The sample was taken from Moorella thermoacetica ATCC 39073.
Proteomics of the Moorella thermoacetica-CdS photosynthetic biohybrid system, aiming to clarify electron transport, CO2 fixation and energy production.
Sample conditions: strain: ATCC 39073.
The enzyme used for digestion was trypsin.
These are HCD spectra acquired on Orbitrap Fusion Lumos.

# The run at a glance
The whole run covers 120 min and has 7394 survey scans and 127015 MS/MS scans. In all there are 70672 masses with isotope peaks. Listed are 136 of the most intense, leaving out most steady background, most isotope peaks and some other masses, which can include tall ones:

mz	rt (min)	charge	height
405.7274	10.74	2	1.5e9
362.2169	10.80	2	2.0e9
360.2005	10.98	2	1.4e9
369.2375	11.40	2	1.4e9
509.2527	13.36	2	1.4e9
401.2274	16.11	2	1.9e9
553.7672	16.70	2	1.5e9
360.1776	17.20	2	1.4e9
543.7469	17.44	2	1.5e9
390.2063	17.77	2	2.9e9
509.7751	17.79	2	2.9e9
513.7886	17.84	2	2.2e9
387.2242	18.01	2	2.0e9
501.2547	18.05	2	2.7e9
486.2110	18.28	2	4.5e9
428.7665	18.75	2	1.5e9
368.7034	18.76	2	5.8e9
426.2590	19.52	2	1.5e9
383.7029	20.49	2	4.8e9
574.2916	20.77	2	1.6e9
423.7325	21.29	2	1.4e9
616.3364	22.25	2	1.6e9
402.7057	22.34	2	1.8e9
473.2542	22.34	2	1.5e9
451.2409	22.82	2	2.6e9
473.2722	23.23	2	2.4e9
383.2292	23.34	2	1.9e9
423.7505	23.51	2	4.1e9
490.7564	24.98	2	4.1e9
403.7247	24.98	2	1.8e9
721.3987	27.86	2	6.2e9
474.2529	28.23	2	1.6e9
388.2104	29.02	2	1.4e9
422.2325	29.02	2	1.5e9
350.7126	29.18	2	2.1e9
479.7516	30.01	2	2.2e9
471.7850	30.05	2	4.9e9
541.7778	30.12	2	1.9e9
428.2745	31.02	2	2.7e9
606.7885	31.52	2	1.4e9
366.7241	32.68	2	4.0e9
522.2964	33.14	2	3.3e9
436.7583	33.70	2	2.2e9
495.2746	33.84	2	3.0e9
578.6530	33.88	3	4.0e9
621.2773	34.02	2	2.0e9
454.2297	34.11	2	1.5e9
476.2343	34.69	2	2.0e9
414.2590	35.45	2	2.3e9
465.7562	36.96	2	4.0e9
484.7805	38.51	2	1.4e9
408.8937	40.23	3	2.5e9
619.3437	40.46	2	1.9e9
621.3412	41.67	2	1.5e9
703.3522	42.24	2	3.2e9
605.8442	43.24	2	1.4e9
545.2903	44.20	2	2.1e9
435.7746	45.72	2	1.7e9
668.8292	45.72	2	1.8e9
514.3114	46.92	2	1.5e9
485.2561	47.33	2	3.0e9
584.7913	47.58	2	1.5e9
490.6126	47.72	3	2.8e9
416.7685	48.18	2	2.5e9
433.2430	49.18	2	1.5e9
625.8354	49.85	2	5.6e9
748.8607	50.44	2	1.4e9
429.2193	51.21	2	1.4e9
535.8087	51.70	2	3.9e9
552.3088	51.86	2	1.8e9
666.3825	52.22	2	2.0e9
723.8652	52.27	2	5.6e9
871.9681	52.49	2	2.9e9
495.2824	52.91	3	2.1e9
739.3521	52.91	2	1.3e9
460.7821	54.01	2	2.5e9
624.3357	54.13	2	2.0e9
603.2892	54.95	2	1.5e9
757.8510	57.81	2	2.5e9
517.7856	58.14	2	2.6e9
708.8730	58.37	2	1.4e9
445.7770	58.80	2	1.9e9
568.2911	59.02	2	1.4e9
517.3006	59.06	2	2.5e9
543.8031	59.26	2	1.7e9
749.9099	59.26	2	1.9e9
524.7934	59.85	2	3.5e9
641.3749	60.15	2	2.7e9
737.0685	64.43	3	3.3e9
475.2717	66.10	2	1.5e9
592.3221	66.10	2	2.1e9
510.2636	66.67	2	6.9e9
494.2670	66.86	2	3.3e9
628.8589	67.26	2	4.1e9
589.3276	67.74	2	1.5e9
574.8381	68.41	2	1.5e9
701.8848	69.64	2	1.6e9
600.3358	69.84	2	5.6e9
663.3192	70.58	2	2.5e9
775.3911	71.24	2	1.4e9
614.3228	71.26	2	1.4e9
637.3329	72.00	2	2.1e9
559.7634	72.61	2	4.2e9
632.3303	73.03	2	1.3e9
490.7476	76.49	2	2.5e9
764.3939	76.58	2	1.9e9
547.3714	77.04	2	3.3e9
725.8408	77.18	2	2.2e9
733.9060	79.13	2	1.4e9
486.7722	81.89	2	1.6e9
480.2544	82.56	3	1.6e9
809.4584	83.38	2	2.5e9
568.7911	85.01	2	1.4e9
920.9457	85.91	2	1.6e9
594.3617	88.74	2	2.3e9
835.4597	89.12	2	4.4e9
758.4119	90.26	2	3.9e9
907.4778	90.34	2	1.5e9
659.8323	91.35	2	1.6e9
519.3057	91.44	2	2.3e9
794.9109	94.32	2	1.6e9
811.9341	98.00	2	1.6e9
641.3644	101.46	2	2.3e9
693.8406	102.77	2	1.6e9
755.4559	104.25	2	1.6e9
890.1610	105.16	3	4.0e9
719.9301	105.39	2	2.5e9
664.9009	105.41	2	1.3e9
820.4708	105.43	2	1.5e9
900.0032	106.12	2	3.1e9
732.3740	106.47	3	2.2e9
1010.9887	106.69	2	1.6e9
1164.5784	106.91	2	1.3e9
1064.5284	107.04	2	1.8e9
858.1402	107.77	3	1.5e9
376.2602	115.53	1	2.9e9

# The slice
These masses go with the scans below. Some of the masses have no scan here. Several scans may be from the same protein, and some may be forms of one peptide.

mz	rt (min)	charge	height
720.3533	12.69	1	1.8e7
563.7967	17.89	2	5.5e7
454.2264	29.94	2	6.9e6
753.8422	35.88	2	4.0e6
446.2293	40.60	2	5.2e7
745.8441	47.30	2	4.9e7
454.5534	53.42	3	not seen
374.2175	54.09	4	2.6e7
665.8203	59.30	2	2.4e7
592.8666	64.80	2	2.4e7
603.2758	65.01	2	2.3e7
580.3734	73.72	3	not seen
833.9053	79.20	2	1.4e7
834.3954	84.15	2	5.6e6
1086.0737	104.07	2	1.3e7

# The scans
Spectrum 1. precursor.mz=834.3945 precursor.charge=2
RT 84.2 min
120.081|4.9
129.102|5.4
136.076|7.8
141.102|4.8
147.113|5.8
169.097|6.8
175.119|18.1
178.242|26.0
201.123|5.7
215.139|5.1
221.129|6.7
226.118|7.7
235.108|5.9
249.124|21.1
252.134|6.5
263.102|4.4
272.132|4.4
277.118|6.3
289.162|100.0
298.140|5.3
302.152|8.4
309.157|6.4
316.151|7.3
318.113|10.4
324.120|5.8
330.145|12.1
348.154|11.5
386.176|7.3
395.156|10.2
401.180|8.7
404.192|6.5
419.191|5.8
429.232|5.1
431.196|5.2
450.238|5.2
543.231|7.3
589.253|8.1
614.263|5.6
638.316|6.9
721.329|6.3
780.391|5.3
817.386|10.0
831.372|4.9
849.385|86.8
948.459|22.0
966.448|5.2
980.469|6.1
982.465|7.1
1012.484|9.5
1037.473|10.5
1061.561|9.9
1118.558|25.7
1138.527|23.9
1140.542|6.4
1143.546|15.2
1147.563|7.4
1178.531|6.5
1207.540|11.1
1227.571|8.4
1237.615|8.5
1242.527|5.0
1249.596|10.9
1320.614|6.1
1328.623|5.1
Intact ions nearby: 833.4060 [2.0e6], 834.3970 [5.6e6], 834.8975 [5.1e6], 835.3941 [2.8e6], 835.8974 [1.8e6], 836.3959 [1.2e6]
Proposed sequence: EFAAMGLVPGGAYN[Deamidated]NR (almost certain)
From: Selenide, water dikinase (selD, Q2RI12)
Fragment assignments: y1 175.12; y2 289.16; y3 404.19; y8 849.39; y9 948.46; y11 1118.56; y12 1249.60; b2 277.12; b3 348.15; b4 419.19; y2-NH3 272.13; y3-H2O 386.18; b3-H2O 330.15; b4-H2O 401.18; b6-H2O 589.25; b11-H2O 1012.48; a2 249.12; int. AY 235.11; int. MGL 302.15; Imm-F 120.08; Imm-Y 136.08

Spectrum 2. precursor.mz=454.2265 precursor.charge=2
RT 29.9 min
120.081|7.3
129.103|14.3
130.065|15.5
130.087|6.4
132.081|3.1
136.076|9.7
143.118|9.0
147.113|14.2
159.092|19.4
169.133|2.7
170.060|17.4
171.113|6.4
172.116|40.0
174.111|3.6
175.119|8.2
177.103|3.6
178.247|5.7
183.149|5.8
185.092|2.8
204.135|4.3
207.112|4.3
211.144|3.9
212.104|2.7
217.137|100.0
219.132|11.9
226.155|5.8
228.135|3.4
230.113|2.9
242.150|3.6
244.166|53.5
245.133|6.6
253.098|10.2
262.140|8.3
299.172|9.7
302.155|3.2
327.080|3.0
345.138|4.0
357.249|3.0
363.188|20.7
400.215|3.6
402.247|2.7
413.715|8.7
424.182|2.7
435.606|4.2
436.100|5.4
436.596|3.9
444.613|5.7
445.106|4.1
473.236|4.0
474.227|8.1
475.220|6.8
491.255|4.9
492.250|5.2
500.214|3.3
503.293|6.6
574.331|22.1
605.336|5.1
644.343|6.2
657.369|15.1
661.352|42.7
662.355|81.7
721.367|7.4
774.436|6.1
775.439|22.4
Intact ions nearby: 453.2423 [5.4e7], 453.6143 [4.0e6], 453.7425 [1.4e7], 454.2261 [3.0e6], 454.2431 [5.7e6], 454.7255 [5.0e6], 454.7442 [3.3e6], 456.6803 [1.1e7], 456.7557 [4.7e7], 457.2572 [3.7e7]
Proposed sequence: WM[Oxidation]ATLNR (highly likely)
From: Selenide, water dikinase (selD, Q2RI12)
Fragment assignments: y1 175.12; y3 402.25; y4 503.29; y5 574.33; y6 721.37; y6-CH4SO 657.37; Imm-W 159.09
Likely also present: MIGLQTDK/2 at m/z 453.24, with y1 147.11; b2 245.13; y2 262.14; b3 302.16; y3 363.19; b6 644.34; y6 661.35; y7 774.44

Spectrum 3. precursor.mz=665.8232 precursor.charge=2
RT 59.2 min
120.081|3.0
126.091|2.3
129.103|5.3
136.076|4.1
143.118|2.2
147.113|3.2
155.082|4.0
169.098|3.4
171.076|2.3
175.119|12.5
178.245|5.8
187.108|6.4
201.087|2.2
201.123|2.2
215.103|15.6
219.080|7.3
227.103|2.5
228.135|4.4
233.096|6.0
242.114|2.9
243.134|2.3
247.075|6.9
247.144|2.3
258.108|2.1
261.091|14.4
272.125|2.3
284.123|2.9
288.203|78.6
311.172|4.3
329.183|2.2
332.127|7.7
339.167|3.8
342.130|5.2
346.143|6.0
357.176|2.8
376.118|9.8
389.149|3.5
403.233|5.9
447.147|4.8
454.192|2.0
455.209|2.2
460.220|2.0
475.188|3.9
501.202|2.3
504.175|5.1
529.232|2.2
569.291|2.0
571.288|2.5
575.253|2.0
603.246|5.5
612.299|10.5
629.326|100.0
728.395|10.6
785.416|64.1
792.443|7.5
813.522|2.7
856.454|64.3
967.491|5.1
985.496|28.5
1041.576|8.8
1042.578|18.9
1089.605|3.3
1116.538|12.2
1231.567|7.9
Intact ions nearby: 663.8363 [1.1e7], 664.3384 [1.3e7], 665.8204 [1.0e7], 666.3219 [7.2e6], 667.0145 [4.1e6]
Proposed sequence: VDMEAGVPEDLR (highly likely)
From: Selenide, water dikinase (selD, Q2RI12)
Fragment assignments: y1 175.12; y2 288.20; y3 403.23; y5 629.33; y6 728.40; y7 785.42; y8 856.45; y9 985.50; y10 1116.54; y11 1231.57; b2 215.10; b3 346.14; b4 475.19; b6 603.25; y5-NH3 612.30; y9-H2O 967.49; a2 187.11; a6 575.25; int. EA 201.09; int. DM-CO 219.08; int. PE 227.10; int. AGV 228.14; int. ME-CO 233.10; int. DM 247.08; int. EAG 258.11; int. ME 261.09; int. MEA 332.13; int. PED 342.13; int. EAGV 357.18; int. DME 376.12; int. MEAG 389.15

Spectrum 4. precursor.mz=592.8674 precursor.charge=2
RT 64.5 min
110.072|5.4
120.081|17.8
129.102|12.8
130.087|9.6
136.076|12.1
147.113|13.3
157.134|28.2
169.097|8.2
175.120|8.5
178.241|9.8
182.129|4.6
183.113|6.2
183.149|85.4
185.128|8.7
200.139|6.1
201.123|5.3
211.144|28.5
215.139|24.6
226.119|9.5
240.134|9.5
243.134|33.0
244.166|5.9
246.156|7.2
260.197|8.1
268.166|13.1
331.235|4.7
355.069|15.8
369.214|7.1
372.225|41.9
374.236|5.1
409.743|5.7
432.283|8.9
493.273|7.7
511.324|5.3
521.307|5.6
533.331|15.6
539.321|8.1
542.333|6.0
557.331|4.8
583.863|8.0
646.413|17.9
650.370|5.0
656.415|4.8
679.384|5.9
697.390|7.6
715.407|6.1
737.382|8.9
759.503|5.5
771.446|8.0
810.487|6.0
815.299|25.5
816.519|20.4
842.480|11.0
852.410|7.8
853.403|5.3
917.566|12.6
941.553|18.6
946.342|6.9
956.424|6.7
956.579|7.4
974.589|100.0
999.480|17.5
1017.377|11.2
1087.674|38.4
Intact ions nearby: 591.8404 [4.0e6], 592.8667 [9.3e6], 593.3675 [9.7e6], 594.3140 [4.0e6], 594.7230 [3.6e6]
Proposed sequence: PLGTGIITTAIK (almost certain)
From: Selenide, water dikinase (selD, Q2RI12)
Fragment assignments: y1 147.11; y2 260.20; y3 331.24; y4 432.28; y5 533.33; y6 646.41; y7 759.50; y8 816.52; y9 917.57; y10 974.59; y11 1087.67; b2 211.14; b3 268.17; b4 369.21; b6 539.32; y1-H2O 129.10; y1-NH3 130.09; y10-H2O 956.58; b6-H2O 521.31; a2 183.15; a6 511.32; p-H2O++ 583.86; int. AI-CO 157.13; int. AI 185.13; int. IT 215.14

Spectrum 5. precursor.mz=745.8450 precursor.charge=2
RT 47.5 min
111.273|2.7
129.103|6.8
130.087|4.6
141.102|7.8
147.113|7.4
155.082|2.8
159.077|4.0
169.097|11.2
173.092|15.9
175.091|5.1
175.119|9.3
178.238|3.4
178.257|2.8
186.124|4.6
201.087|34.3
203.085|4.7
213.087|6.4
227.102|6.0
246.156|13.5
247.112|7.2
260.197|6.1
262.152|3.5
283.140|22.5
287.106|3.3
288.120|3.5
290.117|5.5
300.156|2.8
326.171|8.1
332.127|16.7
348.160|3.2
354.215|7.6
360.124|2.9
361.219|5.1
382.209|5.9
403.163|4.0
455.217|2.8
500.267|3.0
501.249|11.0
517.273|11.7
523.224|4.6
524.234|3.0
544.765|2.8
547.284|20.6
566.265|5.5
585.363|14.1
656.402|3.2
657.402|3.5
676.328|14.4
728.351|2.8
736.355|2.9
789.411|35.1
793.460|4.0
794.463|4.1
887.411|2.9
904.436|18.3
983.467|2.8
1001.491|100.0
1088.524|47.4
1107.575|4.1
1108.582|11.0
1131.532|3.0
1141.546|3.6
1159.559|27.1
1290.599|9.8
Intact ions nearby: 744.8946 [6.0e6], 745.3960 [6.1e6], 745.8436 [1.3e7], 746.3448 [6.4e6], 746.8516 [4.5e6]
Proposed sequence: AEMASPDLEGEVSR (almost certain)
From: Selenide, water dikinase (selD, Q2RI12)
Fragment assignments: y1 175.12; y2 262.15; y3 361.22; y5 547.28; y6 676.33; y7 789.41; y8 904.44; y9 1001.49; y9++ 501.25; y10 1088.52; y10++ 544.77; y11 1159.56; y12 1290.60; b2 201.09; b3 332.13; b4 403.16; y8-NH3 887.41; y11-H2O 1141.55; a2 173.09; int. AS 159.08; int. MA-CO 175.09; int. MA 203.09; int. PD 213.09; int. MAS 290.12; int. LEG 300.16; int. PDL 326.17; int. PDLE 455.22

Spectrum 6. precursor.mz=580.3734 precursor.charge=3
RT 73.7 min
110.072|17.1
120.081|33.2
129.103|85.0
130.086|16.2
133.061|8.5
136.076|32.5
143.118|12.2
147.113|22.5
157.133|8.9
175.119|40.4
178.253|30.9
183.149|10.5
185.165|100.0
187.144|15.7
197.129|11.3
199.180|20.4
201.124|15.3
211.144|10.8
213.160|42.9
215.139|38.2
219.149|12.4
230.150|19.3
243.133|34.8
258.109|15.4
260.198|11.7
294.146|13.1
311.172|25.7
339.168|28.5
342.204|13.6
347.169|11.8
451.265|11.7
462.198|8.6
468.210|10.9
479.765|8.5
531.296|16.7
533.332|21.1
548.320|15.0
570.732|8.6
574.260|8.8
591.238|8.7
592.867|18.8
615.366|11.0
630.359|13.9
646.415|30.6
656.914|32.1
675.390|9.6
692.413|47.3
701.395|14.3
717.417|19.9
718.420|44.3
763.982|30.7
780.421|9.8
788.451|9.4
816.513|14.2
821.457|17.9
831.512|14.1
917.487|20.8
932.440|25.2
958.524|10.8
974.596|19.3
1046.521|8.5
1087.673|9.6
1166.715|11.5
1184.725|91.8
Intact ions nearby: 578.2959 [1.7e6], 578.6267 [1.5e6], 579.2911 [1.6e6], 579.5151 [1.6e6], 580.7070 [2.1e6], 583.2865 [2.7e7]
Compared with scan 4, the neutral mass is about 554.38 Da heavier. Recurring here: scan 4's y1, y2, y5, y6, y8, y10 and y11.
Proposed sequence: LVLTKPLGTGIITTAIK (almost certain)
From: Selenide, water dikinase (selD, Q2RI12)
Fragment assignments: y1 147.11; y2 260.20; y5 533.33; y6 646.42; y8 816.51; y10 974.60; y11 1087.67; y12 1184.73; y12++ 592.87; y13++ 656.91; y15++ 763.98; b2 213.16; y1-H2O 129.10; y1-NH3 130.09; y12-H2O 1166.72; a2 185.17

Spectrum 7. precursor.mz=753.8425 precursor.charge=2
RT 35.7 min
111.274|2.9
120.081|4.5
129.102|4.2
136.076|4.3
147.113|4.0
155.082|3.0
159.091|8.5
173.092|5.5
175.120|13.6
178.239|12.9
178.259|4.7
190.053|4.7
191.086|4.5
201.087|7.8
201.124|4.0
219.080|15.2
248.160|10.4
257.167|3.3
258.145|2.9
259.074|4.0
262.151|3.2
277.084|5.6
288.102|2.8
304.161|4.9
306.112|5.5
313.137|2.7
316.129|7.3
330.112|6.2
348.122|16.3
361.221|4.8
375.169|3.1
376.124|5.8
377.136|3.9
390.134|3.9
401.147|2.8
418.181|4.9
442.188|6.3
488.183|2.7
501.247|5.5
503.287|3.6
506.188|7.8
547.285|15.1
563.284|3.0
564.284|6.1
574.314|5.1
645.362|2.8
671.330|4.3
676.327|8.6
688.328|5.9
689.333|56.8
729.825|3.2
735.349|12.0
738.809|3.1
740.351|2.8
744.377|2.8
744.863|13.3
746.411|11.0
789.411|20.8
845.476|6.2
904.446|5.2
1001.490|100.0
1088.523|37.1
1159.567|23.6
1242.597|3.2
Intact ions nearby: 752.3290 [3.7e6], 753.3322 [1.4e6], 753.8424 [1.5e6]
Relative to scan 5, the neutral mass is about 15.99 Da heavier. Shared peaks include that scan's y5, y6, y7, y8, y9, y9++, y10 and y11. Moved by the same mass: scan 5's b3 to 348.12.
Proposed sequence: AEM[Oxidation]ASPDLEGEVSR (almost certain)
From: Selenide, water dikinase (selD, Q2RI12)
Fragment assignments: y1 175.12; y2 262.15; y3 361.22; y5 547.29; y6 676.33; y7 789.41; y8 904.45; y9 1001.49; y9++ 501.25; y10 1088.52; y11 1159.57; b2 201.09; b3 348.12; b5 506.19; y12-CH4SO 1242.60; b3-H2O 330.11; b4-H2O 401.15; b5-H2O 488.18; a2 173.09; int. M[Oxidation]A-CO 191.09; int. M[Oxidation]A 219.08; int. EM[Oxidation]-H2O 259.07; int. EM[Oxidation] 277.08; int. M[Oxidation]AS-H2O 288.10; int. M[Oxidation]AS 306.11

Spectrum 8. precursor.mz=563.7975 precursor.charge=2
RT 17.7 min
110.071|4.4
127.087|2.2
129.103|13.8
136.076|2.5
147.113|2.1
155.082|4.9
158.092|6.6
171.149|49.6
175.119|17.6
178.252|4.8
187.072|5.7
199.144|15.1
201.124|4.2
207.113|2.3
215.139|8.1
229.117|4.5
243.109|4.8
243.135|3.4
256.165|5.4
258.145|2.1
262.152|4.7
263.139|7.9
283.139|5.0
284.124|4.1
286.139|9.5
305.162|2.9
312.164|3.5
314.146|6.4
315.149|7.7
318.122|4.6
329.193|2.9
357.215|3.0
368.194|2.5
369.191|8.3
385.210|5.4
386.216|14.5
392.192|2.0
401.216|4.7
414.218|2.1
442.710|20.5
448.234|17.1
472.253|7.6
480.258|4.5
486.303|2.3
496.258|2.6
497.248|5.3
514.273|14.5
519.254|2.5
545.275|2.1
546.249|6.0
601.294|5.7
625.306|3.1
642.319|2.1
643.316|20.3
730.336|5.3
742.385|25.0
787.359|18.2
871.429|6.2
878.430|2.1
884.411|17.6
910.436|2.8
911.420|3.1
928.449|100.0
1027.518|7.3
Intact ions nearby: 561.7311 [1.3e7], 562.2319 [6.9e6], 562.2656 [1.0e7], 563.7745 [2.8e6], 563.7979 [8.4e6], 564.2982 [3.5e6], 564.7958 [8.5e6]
Proposed sequence: VVGEVEQGPGR (almost certain)
From: Selenide, water dikinase (selD, Q2RI12)
Fragment assignments: y1 175.12; y3 329.19; y4 386.22; y5 514.27; y6 643.32; y7 742.39; y8 871.43; y9 928.45; y10 1027.52; b2 199.14; b3 256.17; b4 385.21; y1-NH3 158.09; y3-NH3 312.16; y4-NH3 369.19; y5-NH3 497.25; y6-H2O 625.31; y9-H2O 910.44; y9-NH3 911.42; b9-NH3 878.43; a2 171.15; a4 357.22; int. GP-CO 127.09; int. GP 155.08; int. GE 187.07; int. EV-CO 201.12; int. EV 229.12; int. QGP 283.14; int. VGE 286.14

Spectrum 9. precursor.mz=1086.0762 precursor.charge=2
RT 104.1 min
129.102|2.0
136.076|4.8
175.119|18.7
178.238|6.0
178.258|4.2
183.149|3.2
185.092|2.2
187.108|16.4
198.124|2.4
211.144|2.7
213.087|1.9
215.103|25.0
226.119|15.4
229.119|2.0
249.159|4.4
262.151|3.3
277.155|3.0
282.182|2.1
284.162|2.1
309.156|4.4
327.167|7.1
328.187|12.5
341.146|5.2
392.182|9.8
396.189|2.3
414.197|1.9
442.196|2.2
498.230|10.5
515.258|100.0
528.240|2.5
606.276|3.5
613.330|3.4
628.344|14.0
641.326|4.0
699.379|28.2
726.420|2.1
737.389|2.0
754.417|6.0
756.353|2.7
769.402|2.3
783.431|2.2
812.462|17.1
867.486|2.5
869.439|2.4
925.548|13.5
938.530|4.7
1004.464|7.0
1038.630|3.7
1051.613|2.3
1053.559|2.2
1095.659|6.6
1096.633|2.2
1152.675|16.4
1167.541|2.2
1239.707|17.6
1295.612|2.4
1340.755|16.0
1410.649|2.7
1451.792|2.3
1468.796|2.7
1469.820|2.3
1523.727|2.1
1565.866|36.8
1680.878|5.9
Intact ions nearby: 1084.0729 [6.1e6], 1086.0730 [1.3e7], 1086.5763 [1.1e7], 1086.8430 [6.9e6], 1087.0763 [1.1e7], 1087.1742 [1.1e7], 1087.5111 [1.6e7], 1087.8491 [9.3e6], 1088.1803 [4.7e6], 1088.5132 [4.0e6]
Proposed sequence: DVLYDPQTSGGLLIAIPQDR (almost certain)
From: Selenide, water dikinase (selD, Q2RI12)
Fragment assignments: y1 175.12; y4 515.26; y5 628.34; y6 699.38; y7 812.46; y8 925.55; y9 1038.63; y10 1095.66; y11 1152.68; y12 1239.71; y13 1340.76; y15 1565.87; y15++ 783.43; y16 1680.88; b2 215.10; b3 328.19; b5 606.28; y4-NH3 498.23; y14-NH3 1451.79; a2 187.11; int. IP-CO 183.15; int. DP-CO 185.09; int. PQ-CO 198.12; int. IP 211.14; int. DP 213.09; int. PQ 226.12; int. LY-CO 249.16; int. LY 277.16; int. AIP 282.18; int. PQT-H2O 309.16; int. PQT 327.17; int. DPQ 341.15; int. LYD 392.18; int. PQTS 414.20; int. DPQT 442.20; int. PQTSGG 528.24; Imm-Y 136.08

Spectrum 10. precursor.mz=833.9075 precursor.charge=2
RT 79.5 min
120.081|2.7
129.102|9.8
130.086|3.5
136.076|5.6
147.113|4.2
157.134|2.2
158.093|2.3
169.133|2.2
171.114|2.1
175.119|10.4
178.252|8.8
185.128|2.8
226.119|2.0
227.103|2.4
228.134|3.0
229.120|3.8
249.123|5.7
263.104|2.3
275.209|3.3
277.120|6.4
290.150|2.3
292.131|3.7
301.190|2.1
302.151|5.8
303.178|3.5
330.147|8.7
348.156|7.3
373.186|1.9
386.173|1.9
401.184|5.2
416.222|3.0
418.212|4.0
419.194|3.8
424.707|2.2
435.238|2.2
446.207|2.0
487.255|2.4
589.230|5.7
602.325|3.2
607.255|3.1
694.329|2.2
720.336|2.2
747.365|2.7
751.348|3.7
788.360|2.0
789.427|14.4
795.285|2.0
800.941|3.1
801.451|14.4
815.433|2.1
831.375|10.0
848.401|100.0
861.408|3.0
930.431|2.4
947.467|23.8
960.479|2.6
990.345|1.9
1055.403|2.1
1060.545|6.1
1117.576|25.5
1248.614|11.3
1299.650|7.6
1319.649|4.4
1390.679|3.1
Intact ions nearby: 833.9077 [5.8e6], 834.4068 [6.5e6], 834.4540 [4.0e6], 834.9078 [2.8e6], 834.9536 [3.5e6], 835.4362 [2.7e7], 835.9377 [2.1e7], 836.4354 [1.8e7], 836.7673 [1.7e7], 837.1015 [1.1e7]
Relative to scan 1, the neutral mass is about 0.97 Da lighter. Shared peaks include that scan's b2, b3, b4 and y1. Moved by the same mass: scan 1's y8 to 848.40, y9 to 947.47, y11 to 1117.58, y12 to 1248.61.
Proposed sequence: EFAAMGLVPGGAYNNR (almost certain)
From: Selenide, water dikinase (selD, Q2RI12)
Fragment assignments: y1 175.12; y6 694.33; y7 751.35; y8 848.40; y8++ 424.71; y9 947.47; y10 1060.55; y11 1117.58; y12 1248.61; y13 1319.65; y14 1390.68; b2 277.12; b3 348.16; b4 419.19; b6 607.26; b7 720.34; y1-NH3 158.09; y3-NH3 386.17; y8-NH3 831.38; y9-NH3 930.43; b3-H2O 330.15; b4-H2O 401.18; a2 249.12; int. GL 171.11; int. FAA 290.15; int. GAY 292.13; int. MGL 302.15; int. PGGAY 446.21; Imm-F 120.08; Imm-Y 136.08

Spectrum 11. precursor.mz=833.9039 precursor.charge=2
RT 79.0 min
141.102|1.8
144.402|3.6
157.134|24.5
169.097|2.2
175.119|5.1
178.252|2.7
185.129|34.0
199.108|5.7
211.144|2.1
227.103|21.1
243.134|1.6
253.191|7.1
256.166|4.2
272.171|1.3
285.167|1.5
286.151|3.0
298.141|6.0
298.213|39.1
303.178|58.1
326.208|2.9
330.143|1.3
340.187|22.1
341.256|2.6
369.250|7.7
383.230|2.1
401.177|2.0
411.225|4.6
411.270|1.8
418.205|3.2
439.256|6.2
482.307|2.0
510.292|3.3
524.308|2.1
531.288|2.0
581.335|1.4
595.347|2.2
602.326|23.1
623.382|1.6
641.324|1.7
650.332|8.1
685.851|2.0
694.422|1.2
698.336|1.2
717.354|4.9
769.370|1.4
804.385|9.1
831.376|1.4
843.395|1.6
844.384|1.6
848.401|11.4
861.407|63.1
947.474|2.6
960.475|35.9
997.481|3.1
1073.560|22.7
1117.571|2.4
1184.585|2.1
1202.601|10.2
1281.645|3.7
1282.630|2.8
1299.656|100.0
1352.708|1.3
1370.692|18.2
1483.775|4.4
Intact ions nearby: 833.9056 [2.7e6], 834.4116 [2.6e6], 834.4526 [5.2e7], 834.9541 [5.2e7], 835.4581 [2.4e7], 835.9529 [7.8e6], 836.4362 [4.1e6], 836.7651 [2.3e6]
Same precursor as scan 10. Recurring here: that scan's y1, y8, y9 and y11.
Proposed sequence: EFAAMGLVPGGAYNNR (more likely than not)
From: Selenide, water dikinase (selD, Q2RI12), if the peptide is right
Fragment assignments: y1 175.12; y8 848.40; y9 947.47; y11 1117.57; y15++ 769.37; y8-NH3 831.38; b3-H2O 330.14; b4-H2O 401.18

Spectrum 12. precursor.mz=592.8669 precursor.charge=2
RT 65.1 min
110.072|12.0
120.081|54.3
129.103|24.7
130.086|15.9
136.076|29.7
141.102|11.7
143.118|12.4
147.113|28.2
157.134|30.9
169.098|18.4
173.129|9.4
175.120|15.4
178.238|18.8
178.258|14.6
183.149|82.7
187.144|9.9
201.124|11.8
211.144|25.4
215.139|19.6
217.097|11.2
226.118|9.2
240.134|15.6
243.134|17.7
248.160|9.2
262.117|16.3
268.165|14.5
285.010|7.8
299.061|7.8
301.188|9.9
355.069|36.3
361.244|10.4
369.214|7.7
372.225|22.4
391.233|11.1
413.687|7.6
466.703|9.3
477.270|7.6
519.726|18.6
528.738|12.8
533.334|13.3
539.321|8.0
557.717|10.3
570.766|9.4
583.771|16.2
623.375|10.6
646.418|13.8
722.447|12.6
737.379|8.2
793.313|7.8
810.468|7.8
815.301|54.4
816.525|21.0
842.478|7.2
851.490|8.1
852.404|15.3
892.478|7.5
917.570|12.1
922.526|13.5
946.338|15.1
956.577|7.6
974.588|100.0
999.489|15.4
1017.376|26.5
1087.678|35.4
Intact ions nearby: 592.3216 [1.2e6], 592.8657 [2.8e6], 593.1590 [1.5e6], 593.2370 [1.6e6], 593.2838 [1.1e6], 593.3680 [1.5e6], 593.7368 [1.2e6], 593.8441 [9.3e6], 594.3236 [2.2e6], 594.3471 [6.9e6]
The same precursor as scan 4. Shared peaks include scan 4's b6, y1, y5, y6, y8, y9, y10 and y11.
Proposed sequence: PLGTGIITTAIK (almost certain)
From: Selenide, water dikinase (selD, Q2RI12)
Fragment assignments: y1 147.11; y5 533.33; y6 646.42; y8 816.53; y9 917.57; y10 974.59; y11 1087.68; b2 211.14; b3 268.17; b4 369.21; b6 539.32; y1-H2O 129.10; y1-NH3 130.09; y10-H2O 956.58; a2 183.15

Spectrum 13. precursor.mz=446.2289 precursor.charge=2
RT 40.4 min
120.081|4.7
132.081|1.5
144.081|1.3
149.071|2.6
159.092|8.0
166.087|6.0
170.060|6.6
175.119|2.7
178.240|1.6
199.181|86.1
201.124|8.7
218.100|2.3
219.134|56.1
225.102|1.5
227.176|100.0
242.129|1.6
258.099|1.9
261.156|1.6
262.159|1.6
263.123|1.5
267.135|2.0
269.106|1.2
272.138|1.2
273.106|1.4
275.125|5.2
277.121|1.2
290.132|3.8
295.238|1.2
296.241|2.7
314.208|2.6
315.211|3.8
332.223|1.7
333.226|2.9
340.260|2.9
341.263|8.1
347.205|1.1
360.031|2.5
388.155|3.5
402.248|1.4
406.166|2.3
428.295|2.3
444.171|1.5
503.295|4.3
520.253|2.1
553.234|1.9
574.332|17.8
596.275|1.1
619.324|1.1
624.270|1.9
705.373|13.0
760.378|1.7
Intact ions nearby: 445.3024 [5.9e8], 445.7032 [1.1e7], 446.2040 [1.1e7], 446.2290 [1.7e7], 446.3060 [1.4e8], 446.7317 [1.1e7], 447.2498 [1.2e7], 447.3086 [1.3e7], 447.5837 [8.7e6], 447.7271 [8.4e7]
Relative to scan 2, the neutral mass is about 16.00 Da lighter. Shared peaks include that scan's y1, y3, y4 and y5. Moved by the same mass: scan 2's y6 to 705.37.
Proposed sequence: WMATLNR (highly likely)
From: Selenide, water dikinase (selD, Q2RI12)
Fragment assignments: y1 175.12; y3 402.25; y4 503.30; y5 574.33; y6 705.37; y2-NH3 272.14; a2 290.13; Imm-W 159.09

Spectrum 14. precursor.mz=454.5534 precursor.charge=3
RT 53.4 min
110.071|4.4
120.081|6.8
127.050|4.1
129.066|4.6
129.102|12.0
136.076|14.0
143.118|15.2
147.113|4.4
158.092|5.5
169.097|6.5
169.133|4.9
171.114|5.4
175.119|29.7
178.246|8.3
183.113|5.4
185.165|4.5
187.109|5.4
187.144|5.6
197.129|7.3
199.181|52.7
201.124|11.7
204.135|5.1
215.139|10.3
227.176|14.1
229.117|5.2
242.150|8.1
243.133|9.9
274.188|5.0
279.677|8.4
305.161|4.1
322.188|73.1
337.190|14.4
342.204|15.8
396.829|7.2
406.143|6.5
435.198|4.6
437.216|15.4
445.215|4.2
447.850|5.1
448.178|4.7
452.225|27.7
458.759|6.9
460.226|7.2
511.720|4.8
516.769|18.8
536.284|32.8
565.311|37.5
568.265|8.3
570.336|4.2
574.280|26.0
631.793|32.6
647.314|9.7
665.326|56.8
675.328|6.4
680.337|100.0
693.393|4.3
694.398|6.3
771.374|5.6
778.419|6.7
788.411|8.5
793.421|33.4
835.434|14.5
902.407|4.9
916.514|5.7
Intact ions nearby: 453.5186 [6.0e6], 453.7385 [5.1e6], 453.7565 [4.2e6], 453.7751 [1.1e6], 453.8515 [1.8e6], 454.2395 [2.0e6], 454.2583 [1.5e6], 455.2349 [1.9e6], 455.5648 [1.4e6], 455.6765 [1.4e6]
Proposed sequence: VDDLMDDLNRR (almost certain)
From: Selenide, water dikinase (selD, Q2RI12)
Fragment assignments: y1 175.12; y4++ 279.68; y5++ 337.19; y6 788.41; y7++ 460.23; y8++ 516.77; y9++ 574.28; y10++ 631.79; y1-NH3 158.09; y6-NH3 771.37; y7-NH3 902.41; a2 187.11

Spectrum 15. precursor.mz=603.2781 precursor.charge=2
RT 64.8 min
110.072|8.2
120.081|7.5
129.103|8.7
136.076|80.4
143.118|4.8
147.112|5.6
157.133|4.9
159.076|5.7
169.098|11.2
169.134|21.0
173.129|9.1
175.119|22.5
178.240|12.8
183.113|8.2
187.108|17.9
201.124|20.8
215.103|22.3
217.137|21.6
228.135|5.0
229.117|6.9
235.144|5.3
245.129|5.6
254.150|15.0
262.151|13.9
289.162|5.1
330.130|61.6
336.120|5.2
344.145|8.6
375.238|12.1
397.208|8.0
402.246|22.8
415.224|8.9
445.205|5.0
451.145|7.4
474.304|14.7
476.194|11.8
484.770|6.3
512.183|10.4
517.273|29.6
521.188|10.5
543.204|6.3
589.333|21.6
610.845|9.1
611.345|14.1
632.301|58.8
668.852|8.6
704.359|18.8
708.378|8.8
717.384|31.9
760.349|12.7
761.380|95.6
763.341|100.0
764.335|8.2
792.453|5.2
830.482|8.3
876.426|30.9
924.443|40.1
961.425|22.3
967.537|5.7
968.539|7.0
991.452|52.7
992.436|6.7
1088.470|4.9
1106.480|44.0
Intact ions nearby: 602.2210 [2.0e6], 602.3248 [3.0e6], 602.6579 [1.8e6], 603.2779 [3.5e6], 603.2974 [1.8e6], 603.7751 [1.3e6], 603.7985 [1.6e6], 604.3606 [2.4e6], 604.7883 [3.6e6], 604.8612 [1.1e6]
Proposed sequence: VDDLMDDLNR (almost certain)
From: Selenide, water dikinase (selD, Q2RI12)
Fragment assignments: y1 175.12; y2 289.16; y3 402.25; y4 517.27; y5 632.30; y6 763.34; y7 876.43; y8 991.45; y9 1106.48; b2 215.10; b3 330.13; y9-H2O 1088.47; a2 187.11; int. DDL 344.15

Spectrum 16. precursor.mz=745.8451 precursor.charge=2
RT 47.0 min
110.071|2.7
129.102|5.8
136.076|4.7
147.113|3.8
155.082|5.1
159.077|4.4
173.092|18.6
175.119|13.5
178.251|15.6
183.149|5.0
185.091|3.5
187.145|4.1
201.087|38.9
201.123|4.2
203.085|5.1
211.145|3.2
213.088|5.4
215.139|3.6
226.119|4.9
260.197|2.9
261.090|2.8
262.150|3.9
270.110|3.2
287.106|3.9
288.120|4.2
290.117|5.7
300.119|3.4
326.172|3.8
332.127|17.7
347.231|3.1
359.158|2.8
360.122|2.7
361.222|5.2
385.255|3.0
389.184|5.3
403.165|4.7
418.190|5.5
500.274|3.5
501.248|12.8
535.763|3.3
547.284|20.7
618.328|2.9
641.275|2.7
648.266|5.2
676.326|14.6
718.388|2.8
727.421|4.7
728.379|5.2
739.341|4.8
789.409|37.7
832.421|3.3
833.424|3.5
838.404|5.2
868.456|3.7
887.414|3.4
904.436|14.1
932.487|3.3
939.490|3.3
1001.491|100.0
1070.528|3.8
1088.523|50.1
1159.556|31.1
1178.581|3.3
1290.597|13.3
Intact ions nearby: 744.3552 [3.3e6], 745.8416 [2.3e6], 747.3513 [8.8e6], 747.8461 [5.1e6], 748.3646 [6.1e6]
The same precursor as scan 5 and at about the same time. The peaks in common include that scan's y6, y7, y8, y9, y9++, y10, y11 and y12.
Proposed sequence: AEMASPDLEGEVSR (almost certain)
From: Selenide, water dikinase (selD, Q2RI12)
Fragment assignments: y1 175.12; y2 262.15; y3 361.22; y5 547.28; y6 676.33; y7 789.41; y8 904.44; y9 1001.49; y9++ 501.25; y10 1088.52; y11 1159.56; y12 1290.60; b2 201.09; b3 332.13; b4 403.17; y8-NH3 887.41; y10-H2O++ 535.76; a2 173.09; int. AS 159.08; int. SP 185.09; int. MA 203.09; int. PD 213.09; int. EM 261.09; int. MAS 290.12; int. SPD 300.12; int. PDL 326.17; int. PDLEGE 641.28

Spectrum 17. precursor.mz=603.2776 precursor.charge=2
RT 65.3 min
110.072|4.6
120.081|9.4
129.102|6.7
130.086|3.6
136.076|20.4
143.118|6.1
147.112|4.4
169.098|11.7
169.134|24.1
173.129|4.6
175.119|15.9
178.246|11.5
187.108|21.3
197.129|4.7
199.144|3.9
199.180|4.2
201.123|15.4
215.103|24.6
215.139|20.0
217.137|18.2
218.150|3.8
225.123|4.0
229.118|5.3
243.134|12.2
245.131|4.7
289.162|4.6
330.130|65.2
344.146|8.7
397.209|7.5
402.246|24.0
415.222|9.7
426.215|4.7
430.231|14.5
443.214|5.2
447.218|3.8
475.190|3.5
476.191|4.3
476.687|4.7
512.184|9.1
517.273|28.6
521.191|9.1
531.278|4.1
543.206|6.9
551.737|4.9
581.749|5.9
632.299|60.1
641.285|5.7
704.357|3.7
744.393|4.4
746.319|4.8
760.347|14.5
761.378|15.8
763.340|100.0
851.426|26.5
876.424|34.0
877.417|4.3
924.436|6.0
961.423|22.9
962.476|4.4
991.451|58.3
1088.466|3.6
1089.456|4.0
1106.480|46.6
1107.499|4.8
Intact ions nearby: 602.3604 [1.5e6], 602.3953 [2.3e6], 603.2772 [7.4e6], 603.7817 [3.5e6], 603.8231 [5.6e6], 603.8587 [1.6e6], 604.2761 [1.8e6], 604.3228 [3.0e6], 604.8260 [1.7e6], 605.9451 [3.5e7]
The same precursor as scan 15. The peaks in common include that scan's y2, y3, y4, y5, y6, y7, y8 and y9.
Proposed sequence: VDDLMDDLNR (almost certain)
From: Selenide, water dikinase (selD, Q2RI12)
Fragment assignments: y1 175.12; y2 289.16; y3 402.25; y4 517.27; y5 632.30; y6 763.34; y7 876.42; y8 991.45; y9 1106.48; b2 215.10; b3 330.13; b4 443.21; y6-NH3 746.32; y9-H2O 1088.47; y9-NH3 1089.46; a2 187.11; a4 415.22; int. DL-CO 201.12; int. LM-CO 217.14; int. DL 229.12; int. LM 245.13; int. DDL 344.15; int. DDLM 475.19

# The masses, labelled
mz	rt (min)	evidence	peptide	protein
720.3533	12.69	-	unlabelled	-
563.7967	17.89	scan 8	VVGEVEQGPGR	selD
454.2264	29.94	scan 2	WM[Oxidation]ATLNR	selD
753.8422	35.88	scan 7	AEM[Oxidation]ASPDLEGEVSR	selD
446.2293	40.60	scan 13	WMATLNR	selD
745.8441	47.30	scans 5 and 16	AEMASPDLEGEVSR	selD
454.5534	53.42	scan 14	VDDLMDDLNRR	selD
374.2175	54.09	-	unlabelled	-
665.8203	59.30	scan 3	VDMEAGVPEDLR	selD
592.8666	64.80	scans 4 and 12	PLGTGIITTAIK	selD
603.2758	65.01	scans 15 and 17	VDDLMDDLNR	selD
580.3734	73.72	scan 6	LVLTKPLGTGIITTAIK	selD
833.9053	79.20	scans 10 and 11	EFAAMGLVPGGAYNNR	selD
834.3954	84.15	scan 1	EFAAMGLVPGGAYN[Deamidated]NR	selD
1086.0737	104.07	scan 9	DVLYDPQTSGGLLIAIPQDR	selD

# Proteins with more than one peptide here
- Scans 1, 2, 3, 4, 5, 6, 7, 8, 9, 10, 12, 13, 14, 15, 16 and 17: 10 peptides of Selenide, water dikinase (selD, Q2RI12). These scans cover residues 153-190, 242-257, 264-306 and 313-323 of its 328 residues. Scan 11 may belong here too.